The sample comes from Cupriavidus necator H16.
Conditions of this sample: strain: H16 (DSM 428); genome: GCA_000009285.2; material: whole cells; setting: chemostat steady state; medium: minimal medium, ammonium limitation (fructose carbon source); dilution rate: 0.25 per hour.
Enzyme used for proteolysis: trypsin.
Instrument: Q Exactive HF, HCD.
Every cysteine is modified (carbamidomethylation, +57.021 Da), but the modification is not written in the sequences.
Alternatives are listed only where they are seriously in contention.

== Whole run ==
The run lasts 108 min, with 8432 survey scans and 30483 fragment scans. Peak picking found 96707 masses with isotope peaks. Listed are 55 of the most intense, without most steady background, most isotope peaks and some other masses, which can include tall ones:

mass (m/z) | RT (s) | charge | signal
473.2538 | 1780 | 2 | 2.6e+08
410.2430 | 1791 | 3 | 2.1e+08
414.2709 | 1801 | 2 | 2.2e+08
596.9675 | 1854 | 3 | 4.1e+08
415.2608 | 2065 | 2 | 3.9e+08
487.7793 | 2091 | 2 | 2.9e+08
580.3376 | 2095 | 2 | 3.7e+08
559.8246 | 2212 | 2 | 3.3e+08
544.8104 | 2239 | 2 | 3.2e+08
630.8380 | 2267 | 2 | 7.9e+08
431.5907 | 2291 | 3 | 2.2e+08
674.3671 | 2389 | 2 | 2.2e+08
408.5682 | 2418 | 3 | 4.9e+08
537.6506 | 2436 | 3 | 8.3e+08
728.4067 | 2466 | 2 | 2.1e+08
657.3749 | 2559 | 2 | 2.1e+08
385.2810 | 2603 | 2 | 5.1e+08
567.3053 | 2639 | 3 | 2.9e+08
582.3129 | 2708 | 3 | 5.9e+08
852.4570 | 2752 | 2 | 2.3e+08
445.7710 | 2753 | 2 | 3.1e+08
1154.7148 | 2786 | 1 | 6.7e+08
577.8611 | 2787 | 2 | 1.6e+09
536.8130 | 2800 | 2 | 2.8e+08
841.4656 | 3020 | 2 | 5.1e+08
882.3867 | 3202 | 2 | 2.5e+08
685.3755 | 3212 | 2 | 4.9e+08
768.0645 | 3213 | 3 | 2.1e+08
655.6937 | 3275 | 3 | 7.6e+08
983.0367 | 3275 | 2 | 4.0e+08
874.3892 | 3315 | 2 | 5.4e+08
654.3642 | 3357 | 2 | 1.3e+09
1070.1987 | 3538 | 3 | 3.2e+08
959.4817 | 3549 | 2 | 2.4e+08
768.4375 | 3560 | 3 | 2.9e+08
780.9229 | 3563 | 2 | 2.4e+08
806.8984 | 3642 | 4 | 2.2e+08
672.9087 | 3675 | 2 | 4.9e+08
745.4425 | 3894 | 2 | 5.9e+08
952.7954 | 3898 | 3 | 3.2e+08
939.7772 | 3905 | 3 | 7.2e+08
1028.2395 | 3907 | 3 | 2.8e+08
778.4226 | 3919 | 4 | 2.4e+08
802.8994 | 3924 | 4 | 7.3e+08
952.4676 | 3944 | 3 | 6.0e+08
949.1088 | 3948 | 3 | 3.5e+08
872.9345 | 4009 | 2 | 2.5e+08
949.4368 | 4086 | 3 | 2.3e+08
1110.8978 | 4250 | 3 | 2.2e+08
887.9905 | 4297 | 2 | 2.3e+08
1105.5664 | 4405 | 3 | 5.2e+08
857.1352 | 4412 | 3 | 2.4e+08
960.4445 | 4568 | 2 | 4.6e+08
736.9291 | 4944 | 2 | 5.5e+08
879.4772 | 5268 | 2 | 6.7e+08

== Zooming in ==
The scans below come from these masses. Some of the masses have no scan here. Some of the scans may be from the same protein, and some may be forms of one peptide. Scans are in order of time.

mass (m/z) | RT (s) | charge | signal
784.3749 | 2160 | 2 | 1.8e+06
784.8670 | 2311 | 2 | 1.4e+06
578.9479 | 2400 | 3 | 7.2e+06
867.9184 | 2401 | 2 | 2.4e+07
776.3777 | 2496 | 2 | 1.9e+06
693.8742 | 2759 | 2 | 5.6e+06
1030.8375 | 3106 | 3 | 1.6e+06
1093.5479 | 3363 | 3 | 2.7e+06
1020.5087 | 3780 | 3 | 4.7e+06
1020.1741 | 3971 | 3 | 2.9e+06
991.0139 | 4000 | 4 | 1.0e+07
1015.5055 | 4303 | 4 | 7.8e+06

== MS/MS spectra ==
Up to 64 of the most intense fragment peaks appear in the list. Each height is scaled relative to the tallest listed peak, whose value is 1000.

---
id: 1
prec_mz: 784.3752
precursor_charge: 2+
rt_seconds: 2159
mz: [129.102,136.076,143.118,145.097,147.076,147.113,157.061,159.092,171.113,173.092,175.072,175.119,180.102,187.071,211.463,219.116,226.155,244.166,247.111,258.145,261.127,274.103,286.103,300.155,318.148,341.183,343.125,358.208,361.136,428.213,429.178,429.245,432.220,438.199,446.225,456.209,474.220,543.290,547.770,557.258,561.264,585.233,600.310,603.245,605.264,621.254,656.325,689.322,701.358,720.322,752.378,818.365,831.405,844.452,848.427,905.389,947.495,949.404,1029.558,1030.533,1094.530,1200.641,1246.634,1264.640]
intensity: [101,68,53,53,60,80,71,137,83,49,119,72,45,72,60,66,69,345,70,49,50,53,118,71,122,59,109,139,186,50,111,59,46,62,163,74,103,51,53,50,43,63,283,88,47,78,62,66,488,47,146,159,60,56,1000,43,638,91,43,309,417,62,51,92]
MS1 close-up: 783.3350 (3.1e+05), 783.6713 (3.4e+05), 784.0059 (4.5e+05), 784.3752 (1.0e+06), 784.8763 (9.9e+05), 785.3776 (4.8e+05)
Fragment assignments: 147.113 -> y1 | 244.166 -> y2 | 358.208 -> y3 | 429.245 -> y4 | 543.290 -> y5 | 600.310 -> y6 | 701.358 -> y7 | 848.427 -> y8 | 947.495 -> y9 | 1094.530 -> y10 | 547.770 -> y10^2+ | 1264.640 -> y12 | 175.072 -> b2 | 361.136 -> b4 | 474.220 -> b5 | 621.254 -> b6 | 720.322 -> b7 | 129.102 -> y1-H2O | 226.155 -> y2-H2O | 341.183 -> y3-NH3 | 831.405 -> y8-NH3 | 1030.533 -> y10-CH4SO | 1200.641 -> y12-CH4SO | 1246.634 -> y12-H2O | 157.061 -> b2-H2O | 286.103 -> b3-H2O | 343.125 -> b4-H2O | 456.209 -> b5-H2O | 557.258 -> b6-CH4SO | 603.245 -> b6-H2O | 656.325 -> b7-CH4SO | 147.076 -> a2 | 446.225 -> a5 | 752.378 -> parent-CH4SO^2+ | 143.118 -> int. GL-CO | 171.113 -> int. GL | 187.071 -> int. EG | 219.116 -> int. M[Oxidation]V-CO | 247.111 -> int. M[Oxidation]V | 261.127 -> int. LM[Oxidation] | 274.103 -> int. SEG | 300.155 -> int. EGL | 318.148 -> int. GLM[Oxidation]
Matches:
  SSEGLM[Oxidation]VFTGNANPK 99%
Source protein: Ribose-phosphate pyrophosphokinase (prsA, Q0KEP8)

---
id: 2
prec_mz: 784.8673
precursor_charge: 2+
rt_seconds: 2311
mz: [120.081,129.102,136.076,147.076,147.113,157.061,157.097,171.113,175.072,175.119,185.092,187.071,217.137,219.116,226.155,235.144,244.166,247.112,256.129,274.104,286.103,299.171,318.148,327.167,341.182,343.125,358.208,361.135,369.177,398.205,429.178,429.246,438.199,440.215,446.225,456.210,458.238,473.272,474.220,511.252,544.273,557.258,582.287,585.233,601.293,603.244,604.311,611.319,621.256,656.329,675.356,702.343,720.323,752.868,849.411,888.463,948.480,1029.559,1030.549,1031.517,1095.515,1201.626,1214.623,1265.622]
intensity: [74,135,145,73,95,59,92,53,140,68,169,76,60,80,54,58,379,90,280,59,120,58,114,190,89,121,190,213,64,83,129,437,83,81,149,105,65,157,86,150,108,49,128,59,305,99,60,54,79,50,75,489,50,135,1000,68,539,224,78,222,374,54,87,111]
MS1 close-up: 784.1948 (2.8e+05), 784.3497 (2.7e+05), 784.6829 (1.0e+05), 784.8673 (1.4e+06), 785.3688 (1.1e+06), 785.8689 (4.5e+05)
Against scan 1, the neutral mass is about 0.98 Da heavier. The peaks in common include that scan's b4, b5, b6, b7, y1, y2, y3 and y4. Moved by the same mass: scan 1's y5 to 544.273, y6 to 601.293, y7 to 702.343, y8 to 849.411, y9 to 948.480.
Fragment assignments: 147.113 -> y1 | 244.166 -> y2 | 358.208 -> y3 | 429.246 -> y4 | 544.273 -> y5 | 601.293 -> y6 | 702.343 -> y7 | 849.411 -> y8 | 948.480 -> y9 | 1095.515 -> y10 | 1265.622 -> y12 | 175.072 -> b2 | 361.135 -> b4 | 474.220 -> b5 | 621.256 -> b6 | 720.323 -> b7 | 129.102 -> y1-H2O | 226.155 -> y2-H2O | 341.182 -> y3-NH3 | 1031.517 -> y10-CH4SO | 1201.626 -> y12-CH4SO | 157.061 -> b2-H2O | 286.103 -> b3-H2O | 343.125 -> b4-H2O | 456.210 -> b5-H2O | 557.258 -> b6-CH4SO | 603.244 -> b6-H2O | 656.329 -> b7-CH4SO | 147.076 -> a2 | 446.225 -> a5 | 752.868 -> parent-CH4SO^2+ | 171.113 -> int. GL | 187.071 -> int. EG | 219.116 -> int. M[Oxidation]V-CO | 247.112 -> int. M[Oxidation]V | 274.104 -> int. SEG | 318.148 -> int. GLM[Oxidation] | 120.081 -> immonium F
Matches:
  SSEGLM[Oxidation]VFTGN[Deamidated]ANPK 99%
Source protein: Ribose-phosphate pyrophosphokinase (prsA, Q0KEP8)

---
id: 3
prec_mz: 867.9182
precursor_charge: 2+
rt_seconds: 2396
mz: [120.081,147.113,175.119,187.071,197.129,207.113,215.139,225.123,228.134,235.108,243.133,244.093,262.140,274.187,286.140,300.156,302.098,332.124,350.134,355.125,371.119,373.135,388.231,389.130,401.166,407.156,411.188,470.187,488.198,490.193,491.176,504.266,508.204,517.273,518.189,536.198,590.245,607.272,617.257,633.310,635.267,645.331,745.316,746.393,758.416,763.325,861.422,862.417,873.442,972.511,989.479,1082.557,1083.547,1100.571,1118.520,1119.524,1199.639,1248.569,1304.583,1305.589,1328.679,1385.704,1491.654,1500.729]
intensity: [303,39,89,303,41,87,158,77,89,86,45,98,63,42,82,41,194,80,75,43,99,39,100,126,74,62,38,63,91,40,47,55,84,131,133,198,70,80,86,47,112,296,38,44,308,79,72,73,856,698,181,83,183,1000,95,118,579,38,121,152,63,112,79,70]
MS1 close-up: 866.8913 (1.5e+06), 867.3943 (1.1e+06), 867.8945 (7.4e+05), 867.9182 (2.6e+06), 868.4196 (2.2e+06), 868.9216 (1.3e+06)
Fragment assignments: 175.119 -> y1 | 274.187 -> y2 | 388.231 -> y3 | 517.273 -> y4 | 645.331 -> y5 | 758.416 -> y6 | 873.442 -> y7 | 972.511 -> y8 | 1100.571 -> y9 | 1199.639 -> y10 | 1328.679 -> y11 | 1385.704 -> y12 | 1500.729 -> y13 | 235.108 -> b2 | 350.134 -> b3 | 407.156 -> b4 | 536.198 -> b5 | 635.267 -> b6 | 763.325 -> b7 | 1082.557 -> y9-H2O | 1083.547 -> y9-NH3 | 332.124 -> b3-H2O | 518.189 -> b5-H2O | 617.257 -> b6-H2O | 745.316 -> b7-H2O | 207.113 -> a2 | 508.204 -> a5 | 607.272 -> a6 | 187.071 -> int. GE | 228.134 -> int. VQ | 244.093 -> int. EN | 286.140 -> int. GEV | 302.098 -> int. DGE | 389.130 -> int. SDGE | 401.166 -> int. DGEV | 120.081 -> immonium F
Matches:
  FSDGEVQVDIQENVR 99%
Source protein: Ribose-phosphate pyrophosphokinase (prsA, Q0KEP8)

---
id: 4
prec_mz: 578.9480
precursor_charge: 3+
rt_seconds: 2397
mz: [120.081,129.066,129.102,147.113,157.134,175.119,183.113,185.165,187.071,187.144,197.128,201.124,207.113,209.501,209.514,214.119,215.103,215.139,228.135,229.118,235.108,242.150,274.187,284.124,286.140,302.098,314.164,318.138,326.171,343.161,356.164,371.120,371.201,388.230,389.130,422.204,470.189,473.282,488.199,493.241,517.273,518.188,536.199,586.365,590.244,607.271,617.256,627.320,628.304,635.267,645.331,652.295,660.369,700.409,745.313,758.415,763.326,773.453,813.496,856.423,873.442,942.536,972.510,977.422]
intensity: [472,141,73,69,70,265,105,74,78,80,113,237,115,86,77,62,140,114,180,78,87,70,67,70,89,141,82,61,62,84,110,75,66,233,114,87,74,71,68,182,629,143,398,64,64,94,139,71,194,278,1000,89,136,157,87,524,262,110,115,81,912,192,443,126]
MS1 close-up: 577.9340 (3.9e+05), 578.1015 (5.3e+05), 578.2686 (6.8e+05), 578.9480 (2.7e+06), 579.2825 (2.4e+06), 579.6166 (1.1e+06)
The same neutral mass as scan 3, in a different charge state and at about the same time. The peaks in common include that scan's y1, y2, y3, y4, y5, y6, y7 and y8.
Fragment assignments: 175.119 -> y1 | 274.187 -> y2 | 388.230 -> y3 | 517.273 -> y4 | 645.331 -> y5 | 758.415 -> y6 | 873.442 -> y7 | 972.510 -> y8 | 235.108 -> b2 | 536.199 -> b5 | 635.267 -> b6 | 763.326 -> b7 | 977.422 -> b9 | 371.201 -> y3-NH3 | 627.320 -> y5-H2O | 628.304 -> y5-NH3 | 314.164 -> y5-H2O^2+ | 856.423 -> y7-NH3 | 518.188 -> b5-H2O | 617.256 -> b6-H2O | 745.313 -> b7-H2O | 207.113 -> a2 | 607.271 -> a6 | 187.071 -> int. GE | 201.124 -> int. EV-CO | 214.119 -> int. NV | 215.103 -> int. VD | 228.135 -> int. VQ | 229.118 -> int. EV | 242.150 -> int. IQ | 286.140 -> int. GEV | 302.098 -> int. DGE | 343.161 -> int. QVD | 389.130 -> int. SDGE | 120.081 -> immonium F
Matches:
  FSDGEVQVDIQENVR 99%
Source protein: Ribose-phosphate pyrophosphokinase (prsA, Q0KEP8)
Likely co-fragmented peptide: LTELNLQAVR (2+, m/z 578.84): 215.139 -> b2 | 473.282 -> y4 | 586.365 -> y5 | 700.409 -> y6 | 813.496 -> y7 | 942.536 -> y8

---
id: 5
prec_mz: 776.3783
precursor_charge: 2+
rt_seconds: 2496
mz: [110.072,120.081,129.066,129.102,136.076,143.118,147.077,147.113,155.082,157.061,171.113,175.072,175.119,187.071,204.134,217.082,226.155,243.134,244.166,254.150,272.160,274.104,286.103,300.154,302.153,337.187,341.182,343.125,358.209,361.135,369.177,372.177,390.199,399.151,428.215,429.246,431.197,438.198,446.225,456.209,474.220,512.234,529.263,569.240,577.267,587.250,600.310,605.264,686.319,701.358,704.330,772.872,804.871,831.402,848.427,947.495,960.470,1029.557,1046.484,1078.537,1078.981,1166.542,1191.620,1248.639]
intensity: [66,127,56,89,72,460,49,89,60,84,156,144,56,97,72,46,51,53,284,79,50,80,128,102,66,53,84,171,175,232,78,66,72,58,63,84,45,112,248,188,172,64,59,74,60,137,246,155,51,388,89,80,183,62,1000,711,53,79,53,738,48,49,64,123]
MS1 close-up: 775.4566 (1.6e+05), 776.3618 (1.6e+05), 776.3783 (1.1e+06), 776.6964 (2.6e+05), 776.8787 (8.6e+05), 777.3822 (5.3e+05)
Compared with scan 1, the neutral mass is about 15.99 Da lighter. Shared peaks include scan 1's y1, y2, y3, y4, y6, y7, y8 and y9. Shifted by that mass: scan 1's b6 to 605.264, b7 to 704.330, y10 to 1078.537, y12 to 1248.639.
Fragment assignments: 147.113 -> y1 | 244.166 -> y2 | 358.209 -> y3 | 429.246 -> y4 | 600.310 -> y6 | 701.358 -> y7 | 848.427 -> y8 | 947.495 -> y9 | 1078.537 -> y10 | 1191.620 -> y11 | 1248.639 -> y12 | 175.072 -> b2 | 361.135 -> b4 | 474.220 -> b5 | 605.264 -> b6 | 704.330 -> b7 | 129.102 -> y1-H2O | 226.155 -> y2-H2O | 341.182 -> y3-NH3 | 831.402 -> y8-NH3 | 157.061 -> b2-H2O | 286.103 -> b3-H2O | 343.125 -> b4-H2O | 456.209 -> b5-H2O | 587.250 -> b6-H2O | 686.319 -> b7-H2O | 147.077 -> a2 | 446.225 -> a5 | 577.267 -> a6 | 143.118 -> int. GL-CO | 171.113 -> int. GL | 187.071 -> int. EG | 217.082 -> int. SE | 274.104 -> int. SEG | 300.154 -> int. EGL | 302.153 -> int. GLM | 431.197 -> int. EGLM | 120.081 -> immonium F
Matches:
  SSEGLMVFTGNANPK 99%
Source protein: Ribose-phosphate pyrophosphokinase (prsA, Q0KEP8)

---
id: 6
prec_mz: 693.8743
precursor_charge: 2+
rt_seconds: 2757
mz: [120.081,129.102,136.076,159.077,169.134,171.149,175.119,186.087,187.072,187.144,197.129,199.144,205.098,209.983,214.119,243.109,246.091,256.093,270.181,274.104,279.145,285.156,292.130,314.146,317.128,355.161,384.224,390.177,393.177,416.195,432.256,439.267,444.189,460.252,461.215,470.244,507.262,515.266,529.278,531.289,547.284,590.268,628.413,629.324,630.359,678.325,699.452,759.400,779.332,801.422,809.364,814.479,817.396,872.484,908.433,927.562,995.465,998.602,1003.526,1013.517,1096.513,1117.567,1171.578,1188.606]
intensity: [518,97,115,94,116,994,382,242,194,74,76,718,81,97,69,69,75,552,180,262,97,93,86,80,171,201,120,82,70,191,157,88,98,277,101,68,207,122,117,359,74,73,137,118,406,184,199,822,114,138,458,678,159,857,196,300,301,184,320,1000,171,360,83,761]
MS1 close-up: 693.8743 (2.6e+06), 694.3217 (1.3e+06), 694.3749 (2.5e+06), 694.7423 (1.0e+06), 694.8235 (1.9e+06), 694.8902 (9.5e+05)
Fragment assignments: 175.119 -> y1 | 460.252 -> y4 | 531.289 -> y5 | 630.359 -> y6 | 759.400 -> y7 | 872.484 -> y8 | 1003.526 -> y9 | 1117.567 -> y10 | 1188.606 -> y11 | 199.144 -> b2 | 270.181 -> b3 | 384.224 -> b4 | 515.266 -> b5 | 1171.578 -> y11-NH3 | 171.149 -> a2 | 186.087 -> int. AN | 246.091 -> int. NM | 285.156 -> int. VAN | 317.128 -> int. ANM | 416.195 -> int. VANM
Matches:
  VVANMLEVAGVER 99%
Source protein: Ribose-phosphate pyrophosphokinase (prsA, Q0KEP8)
Likely co-fragmented peptide: SGFTSVMMDGSLR (2+, m/z 694.32): 292.130 -> b3 | 393.177 -> b4 | 432.256 -> y4 | 547.284 -> y5 | 678.325 -> y6 | 809.364 -> y7 | 908.433 -> y8 | 995.465 -> y9 | 1096.513 -> y10

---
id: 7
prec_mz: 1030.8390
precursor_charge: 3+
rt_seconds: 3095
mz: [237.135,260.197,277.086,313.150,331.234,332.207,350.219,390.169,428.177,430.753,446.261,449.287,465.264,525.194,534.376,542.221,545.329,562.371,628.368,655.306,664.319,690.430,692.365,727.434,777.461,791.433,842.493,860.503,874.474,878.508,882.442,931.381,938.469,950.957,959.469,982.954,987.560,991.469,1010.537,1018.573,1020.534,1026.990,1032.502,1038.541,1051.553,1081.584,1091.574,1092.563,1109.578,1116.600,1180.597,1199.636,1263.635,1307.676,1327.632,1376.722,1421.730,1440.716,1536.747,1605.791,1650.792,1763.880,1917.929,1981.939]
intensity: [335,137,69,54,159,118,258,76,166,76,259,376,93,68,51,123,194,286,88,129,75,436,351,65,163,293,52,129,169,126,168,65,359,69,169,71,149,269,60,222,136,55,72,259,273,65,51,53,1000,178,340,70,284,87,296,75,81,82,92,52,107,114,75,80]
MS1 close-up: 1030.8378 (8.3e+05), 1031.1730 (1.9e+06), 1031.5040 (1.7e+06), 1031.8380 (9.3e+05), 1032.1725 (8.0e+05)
Fragment assignments: 260.197 -> y2 | 331.234 -> y3 | 446.261 -> y4 | 545.329 -> y5 | 938.469 -> y8 | 1051.553 -> y9 | 1180.597 -> y10 | 1327.632 -> y11 | 664.319 -> y11^2+ | 1440.716 -> y12 | 1981.939 -> y17 | 991.469 -> y17^2+ | 1026.990 -> y18^2+ | 237.135 -> b2 | 350.219 -> b3 | 449.287 -> b4 | 562.371 -> b5 | 690.430 -> b6 | 777.461 -> b7 | 878.508 -> b8 | 1038.541 -> b9 | 1109.578 -> b10 | 1307.676 -> b12 | 1421.730 -> b13 | 1536.747 -> b14 | 1650.792 -> b15 | 1763.880 -> b16 | 882.442 -> b16^2+ | 1263.635 -> y11-CH4SO | 1376.722 -> y12-CH4SO | 1605.791 -> y14-CH4SO | 1917.929 -> y17-CH4SO | 959.469 -> y17-CH4SO^2+ | 982.954 -> y17-NH3^2+ | 332.207 -> b3-H2O | 860.503 -> b8-H2O | 430.753 -> b8-H2O^2+ | 1020.534 -> b9-H2O | 1091.574 -> b10-H2O | 534.376 -> a5 | 1081.584 -> a10 | 277.086 -> int. M[Oxidation]E | 313.150 -> int. PTN | 390.169 -> int. LM[Oxidation]E | 428.177 -> int. PTND | 542.221 -> int. PTNDN | 655.306 -> int. PTNDNL
Matches:
  HVIVLQSTCAPTNDNLM[Oxidation]ELMVM[Dioxidation]VDALK 55%
  HVIVLQSTCAPTNDNLM[Oxidation]ELM[Dioxidation]VMVDALK 30%
Same sequence; the site is what is uncertain.
Source protein: Ribose-phosphate pyrophosphokinase (prsA, Q0KEP8)

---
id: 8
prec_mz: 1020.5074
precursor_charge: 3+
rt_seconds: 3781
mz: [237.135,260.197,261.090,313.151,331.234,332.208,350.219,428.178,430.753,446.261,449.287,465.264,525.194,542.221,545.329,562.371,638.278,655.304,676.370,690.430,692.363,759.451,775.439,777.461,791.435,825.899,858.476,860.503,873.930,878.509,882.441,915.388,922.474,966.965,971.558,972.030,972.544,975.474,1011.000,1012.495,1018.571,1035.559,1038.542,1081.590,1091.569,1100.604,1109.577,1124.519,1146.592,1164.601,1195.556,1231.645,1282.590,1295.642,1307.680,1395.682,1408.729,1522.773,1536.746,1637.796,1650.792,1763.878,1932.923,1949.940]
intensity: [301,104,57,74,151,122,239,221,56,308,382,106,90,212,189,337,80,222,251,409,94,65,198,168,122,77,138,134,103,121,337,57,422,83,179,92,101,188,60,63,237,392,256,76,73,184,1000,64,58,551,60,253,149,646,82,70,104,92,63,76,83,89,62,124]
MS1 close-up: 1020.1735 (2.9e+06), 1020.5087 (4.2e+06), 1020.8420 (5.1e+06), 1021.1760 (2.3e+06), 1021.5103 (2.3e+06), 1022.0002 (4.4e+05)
Fragment assignments: 260.197 -> y2 | 331.234 -> y3 | 446.261 -> y4 | 545.329 -> y5 | 676.370 -> y6 | 775.439 -> y7 | 922.474 -> y8 | 1035.559 -> y9 | 1164.601 -> y10 | 1295.642 -> y11 | 1408.729 -> y12 | 1522.773 -> y13 | 1637.796 -> y14 | 1949.940 -> y17 | 975.474 -> y17^2+ | 1011.000 -> y18^2+ | 237.135 -> b2 | 350.219 -> b3 | 449.287 -> b4 | 562.371 -> b5 | 690.430 -> b6 | 777.461 -> b7 | 878.509 -> b8 | 1038.542 -> b9 | 1109.577 -> b10 | 1307.680 -> b12 | 1536.746 -> b14 | 1650.792 -> b15 | 825.899 -> b15^2+ | 1763.878 -> b16 | 882.441 -> b16^2+ | 858.476 -> y8-CH4SO | 971.558 -> y9-CH4SO | 1100.604 -> y10-CH4SO | 1146.592 -> y10-H2O | 1231.645 -> y11-CH4SO | 1932.923 -> y17-NH3 | 966.965 -> y17-NH3^2+ | 332.208 -> b3-H2O | 759.451 -> b7-H2O | 860.503 -> b8-H2O | 430.753 -> b8-H2O^2+ | 1091.569 -> b10-H2O | 873.930 -> b16-NH3^2+ | 261.090 -> int. ME | 313.151 -> int. PTN | 428.178 -> int. PTND | 542.221 -> int. PTNDN | 655.304 -> int. PTNDNL
Matches:
  HVIVLQSTCAPTNDNLMELM[Oxidation]VMVDALK selected as M+1 60%
  HVIVLQSTCAPTNDNLMELMVM[Oxidation]VDALK selected as M+1 35%
Same sequence; the site is what is uncertain.
Source protein: Ribose-phosphate pyrophosphokinase (prsA, Q0KEP8)

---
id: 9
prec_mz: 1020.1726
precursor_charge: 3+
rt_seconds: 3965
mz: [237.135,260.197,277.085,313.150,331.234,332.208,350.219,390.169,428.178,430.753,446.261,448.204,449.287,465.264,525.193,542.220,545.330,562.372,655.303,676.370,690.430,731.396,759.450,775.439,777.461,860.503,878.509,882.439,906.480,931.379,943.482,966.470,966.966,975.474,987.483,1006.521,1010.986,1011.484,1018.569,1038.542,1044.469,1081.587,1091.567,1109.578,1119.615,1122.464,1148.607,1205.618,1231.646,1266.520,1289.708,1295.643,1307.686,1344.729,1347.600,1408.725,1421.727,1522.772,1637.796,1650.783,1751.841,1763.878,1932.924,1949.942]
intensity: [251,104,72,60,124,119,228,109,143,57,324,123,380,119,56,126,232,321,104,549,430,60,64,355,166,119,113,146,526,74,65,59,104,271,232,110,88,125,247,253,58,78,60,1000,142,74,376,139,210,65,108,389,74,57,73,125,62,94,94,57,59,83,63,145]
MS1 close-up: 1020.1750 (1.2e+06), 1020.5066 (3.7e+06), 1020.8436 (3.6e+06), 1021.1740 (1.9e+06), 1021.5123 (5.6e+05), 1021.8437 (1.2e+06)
Fragment assignments: 260.197 -> y2 | 331.234 -> y3 | 446.261 -> y4 | 545.330 -> y5 | 676.370 -> y6 | 775.439 -> y7 | 906.480 -> y8 | 1148.607 -> y10 | 1295.643 -> y11 | 1408.725 -> y12 | 1522.772 -> y13 | 1637.796 -> y14 | 1751.841 -> y15 | 1949.942 -> y17 | 975.474 -> y17^2+ | 1010.986 -> y18^2+ | 237.135 -> b2 | 350.219 -> b3 | 449.287 -> b4 | 562.372 -> b5 | 690.430 -> b6 | 777.461 -> b7 | 878.509 -> b8 | 1038.542 -> b9 | 1109.578 -> b10 | 1307.686 -> b12 | 1421.727 -> b13 | 1650.783 -> b15 | 1763.878 -> b16 | 882.439 -> b16^2+ | 1231.646 -> y11-CH4SO | 1344.729 -> y12-CH4SO | 1932.924 -> y17-NH3 | 966.470 -> y17-H2O^2+ | 966.966 -> y17-NH3^2+ | 332.208 -> b3-H2O | 759.450 -> b7-H2O | 860.503 -> b8-H2O | 430.753 -> b8-H2O^2+ | 1091.567 -> b10-H2O | 1011.484 -> b18-H2O^2+ | 1081.587 -> a10 | 277.085 -> int. M[Oxidation]E | 313.150 -> int. PTN | 390.169 -> int. LM[Oxidation]E | 428.178 -> int. PTND | 542.220 -> int. PTNDN | 655.303 -> int. PTNDNL
Matches:
  HVIVLQSTCAPTNDNLM[Oxidation]ELMVMVDALK 99%
Source protein: Ribose-phosphate pyrophosphokinase (prsA, Q0KEP8)

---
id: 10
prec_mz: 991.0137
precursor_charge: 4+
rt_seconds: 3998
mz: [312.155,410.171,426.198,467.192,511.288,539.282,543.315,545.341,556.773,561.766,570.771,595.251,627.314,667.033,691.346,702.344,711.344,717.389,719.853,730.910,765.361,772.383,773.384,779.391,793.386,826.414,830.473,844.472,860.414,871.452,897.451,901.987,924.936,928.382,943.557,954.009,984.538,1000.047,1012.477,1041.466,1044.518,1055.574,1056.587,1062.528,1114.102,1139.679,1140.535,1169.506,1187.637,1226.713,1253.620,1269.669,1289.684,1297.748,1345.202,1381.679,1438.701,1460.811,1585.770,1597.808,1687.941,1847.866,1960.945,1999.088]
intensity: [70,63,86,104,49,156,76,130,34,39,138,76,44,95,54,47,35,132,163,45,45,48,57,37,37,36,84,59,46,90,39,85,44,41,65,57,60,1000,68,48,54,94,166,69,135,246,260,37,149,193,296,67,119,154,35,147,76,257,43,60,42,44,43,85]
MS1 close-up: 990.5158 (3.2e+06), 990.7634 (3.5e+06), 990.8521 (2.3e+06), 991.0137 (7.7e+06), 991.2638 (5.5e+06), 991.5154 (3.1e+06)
Fragment assignments: 545.341 -> y4 | 717.389 -> y6 | 830.473 -> y7 | 943.557 -> y8 | 1139.679 -> y10 | 1226.713 -> y11 | 1297.748 -> y12 | 1460.811 -> y13 | 730.910 -> y13^2+ | 1687.941 -> y15 | 844.472 -> y15^2+ | 901.987 -> y16^2+ | 1999.088 -> y18 | 1000.047 -> y18^2+ | 667.033 -> y18^3+ | 1056.587 -> y19^2+ | 1114.102 -> y20^2+ | 1187.637 -> y21^2+ | 1289.684 -> y23^2+ | 826.414 -> b7 | 897.451 -> b8 | 1012.477 -> b9 | 1140.535 -> b10 | 570.771 -> b10^2+ | 1253.620 -> b11 | 627.314 -> b11^2+ | 1381.679 -> b12 | 691.346 -> b12^2+ | 1438.701 -> b13 | 719.853 -> b13^2+ | 1585.770 -> b14 | 793.386 -> b14^2+ | 1847.866 -> b16 | 1960.945 -> b17 | 1345.202 -> y24-NH3^2+ | 561.766 -> b10-H2O^2+ | 711.344 -> b13-NH3^2+ | 312.155 -> int. PVD | 410.171 -> int. FFD | 426.198 -> int. PVDN | 467.192 -> int. GFFD | 539.282 -> int. PVDNI | 702.344 -> int. PVDNIY
Matches:
  VLTM[Oxidation]DLHADQIQGFFDIPVDNIYASPVLLGDLREK selected as M+2 99%
Source protein: Ribose-phosphate pyrophosphokinase (prsA, Q0KEP8)

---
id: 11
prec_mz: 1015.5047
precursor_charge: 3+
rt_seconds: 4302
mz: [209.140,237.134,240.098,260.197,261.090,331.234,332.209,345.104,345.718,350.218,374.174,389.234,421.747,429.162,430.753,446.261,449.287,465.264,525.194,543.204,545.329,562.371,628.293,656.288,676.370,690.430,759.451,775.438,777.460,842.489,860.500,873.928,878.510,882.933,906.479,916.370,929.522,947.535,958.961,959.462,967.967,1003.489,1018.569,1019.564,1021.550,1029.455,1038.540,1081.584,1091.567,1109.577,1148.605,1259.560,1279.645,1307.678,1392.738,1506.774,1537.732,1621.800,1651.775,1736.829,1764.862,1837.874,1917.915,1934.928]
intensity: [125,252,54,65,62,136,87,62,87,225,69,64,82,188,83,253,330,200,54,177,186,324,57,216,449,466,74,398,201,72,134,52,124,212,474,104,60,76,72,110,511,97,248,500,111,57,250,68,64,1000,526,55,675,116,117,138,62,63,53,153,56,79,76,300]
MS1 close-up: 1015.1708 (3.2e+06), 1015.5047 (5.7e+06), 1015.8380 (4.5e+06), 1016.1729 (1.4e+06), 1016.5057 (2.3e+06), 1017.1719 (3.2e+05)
Fragment assignments: 260.197 -> y2 | 331.234 -> y3 | 446.261 -> y4 | 545.329 -> y5 | 676.370 -> y6 | 775.438 -> y7 | 906.479 -> y8 | 1019.564 -> y9 | 1148.605 -> y10 | 1279.645 -> y11 | 1392.738 -> y12 | 1506.774 -> y13 | 1621.800 -> y14 | 1736.829 -> y15 | 1837.874 -> y16 | 1934.928 -> y17 | 967.967 -> y17^2+ | 1003.489 -> y18^2+ | 237.134 -> b2 | 350.218 -> b3 | 449.287 -> b4 | 562.371 -> b5 | 690.430 -> b6 | 345.718 -> b6^2+ | 777.460 -> b7 | 389.234 -> b7^2+ | 878.510 -> b8 | 1038.540 -> b9 | 1109.577 -> b10 | 1307.678 -> b12 | 1537.732 -> b14 | 1651.775 -> b15 | 1764.862 -> b16 | 882.933 -> b16^2+ | 1917.915 -> y17-NH3 | 958.961 -> y17-H2O^2+ | 959.462 -> y17-NH3^2+ | 332.209 -> b3-H2O | 759.451 -> b7-H2O | 860.500 -> b8-H2O | 430.753 -> b8-H2O^2+ | 1091.567 -> b10-H2O | 873.928 -> b16-H2O^2+ | 209.140 -> a2 | 1081.584 -> a10 | 261.090 -> int. ME | 345.104 -> int. N[Deamidated]DN | 374.174 -> int. LME | 429.162 -> int. PTN[Deamidated]D | 543.204 -> int. PTN[Deamidated]DN | 656.288 -> int. PTN[Deamidated]DNL
Matches:
  HVIVLQSTCAPTN[Deamidated]DNLMELMVMVDALK selected as M+1 90%
Source protein: Ribose-phosphate pyrophosphokinase (prsA, Q0KEP8)

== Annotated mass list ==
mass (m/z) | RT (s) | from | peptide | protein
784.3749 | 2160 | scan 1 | SSEGLM[Oxidation]VFTGNANPK | prsA
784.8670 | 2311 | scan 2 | SSEGLM[Oxidation]VFTGN[Deamidated]ANPK | prsA
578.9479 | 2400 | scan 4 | FSDGEVQVDIQENVR | prsA
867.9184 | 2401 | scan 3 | FSDGEVQVDIQENVR | prsA
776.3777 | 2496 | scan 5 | SSEGLMVFTGNANPK | prsA
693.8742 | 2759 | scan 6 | VVANMLEVAGVER | prsA
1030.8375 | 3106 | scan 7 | HVIVLQSTCAPTNDNLM[Oxidation]ELMVM[Dioxidation]VDALK (site uncertain) | prsA
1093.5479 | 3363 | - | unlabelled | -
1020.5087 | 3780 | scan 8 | HVIVLQSTCAPTNDNLMELM[Oxidation]VMVDALK selected as M+1 (site uncertain) | prsA
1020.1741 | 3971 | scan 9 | HVIVLQSTCAPTNDNLM[Oxidation]ELMVMVDALK | prsA
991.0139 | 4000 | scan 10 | VLTM[Oxidation]DLHADQIQGFFDIPVDNIYASPVLLGDLREK selected as M+2 | prsA
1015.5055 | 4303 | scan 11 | HVIVLQSTCAPTN[Deamidated]DNLMELMVMVDALK selected as M+1 | prsA

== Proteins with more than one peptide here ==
- Scans 1, 2, 3, 4, 5, 6, 7, 8, 9, 10 and 11: 5 peptides of Ribose-phosphate pyrophosphokinase (prsA, Q0KEP8). These scans cover residues 2-16, 37-51, 54-80 and 114-161 of its 317 residues.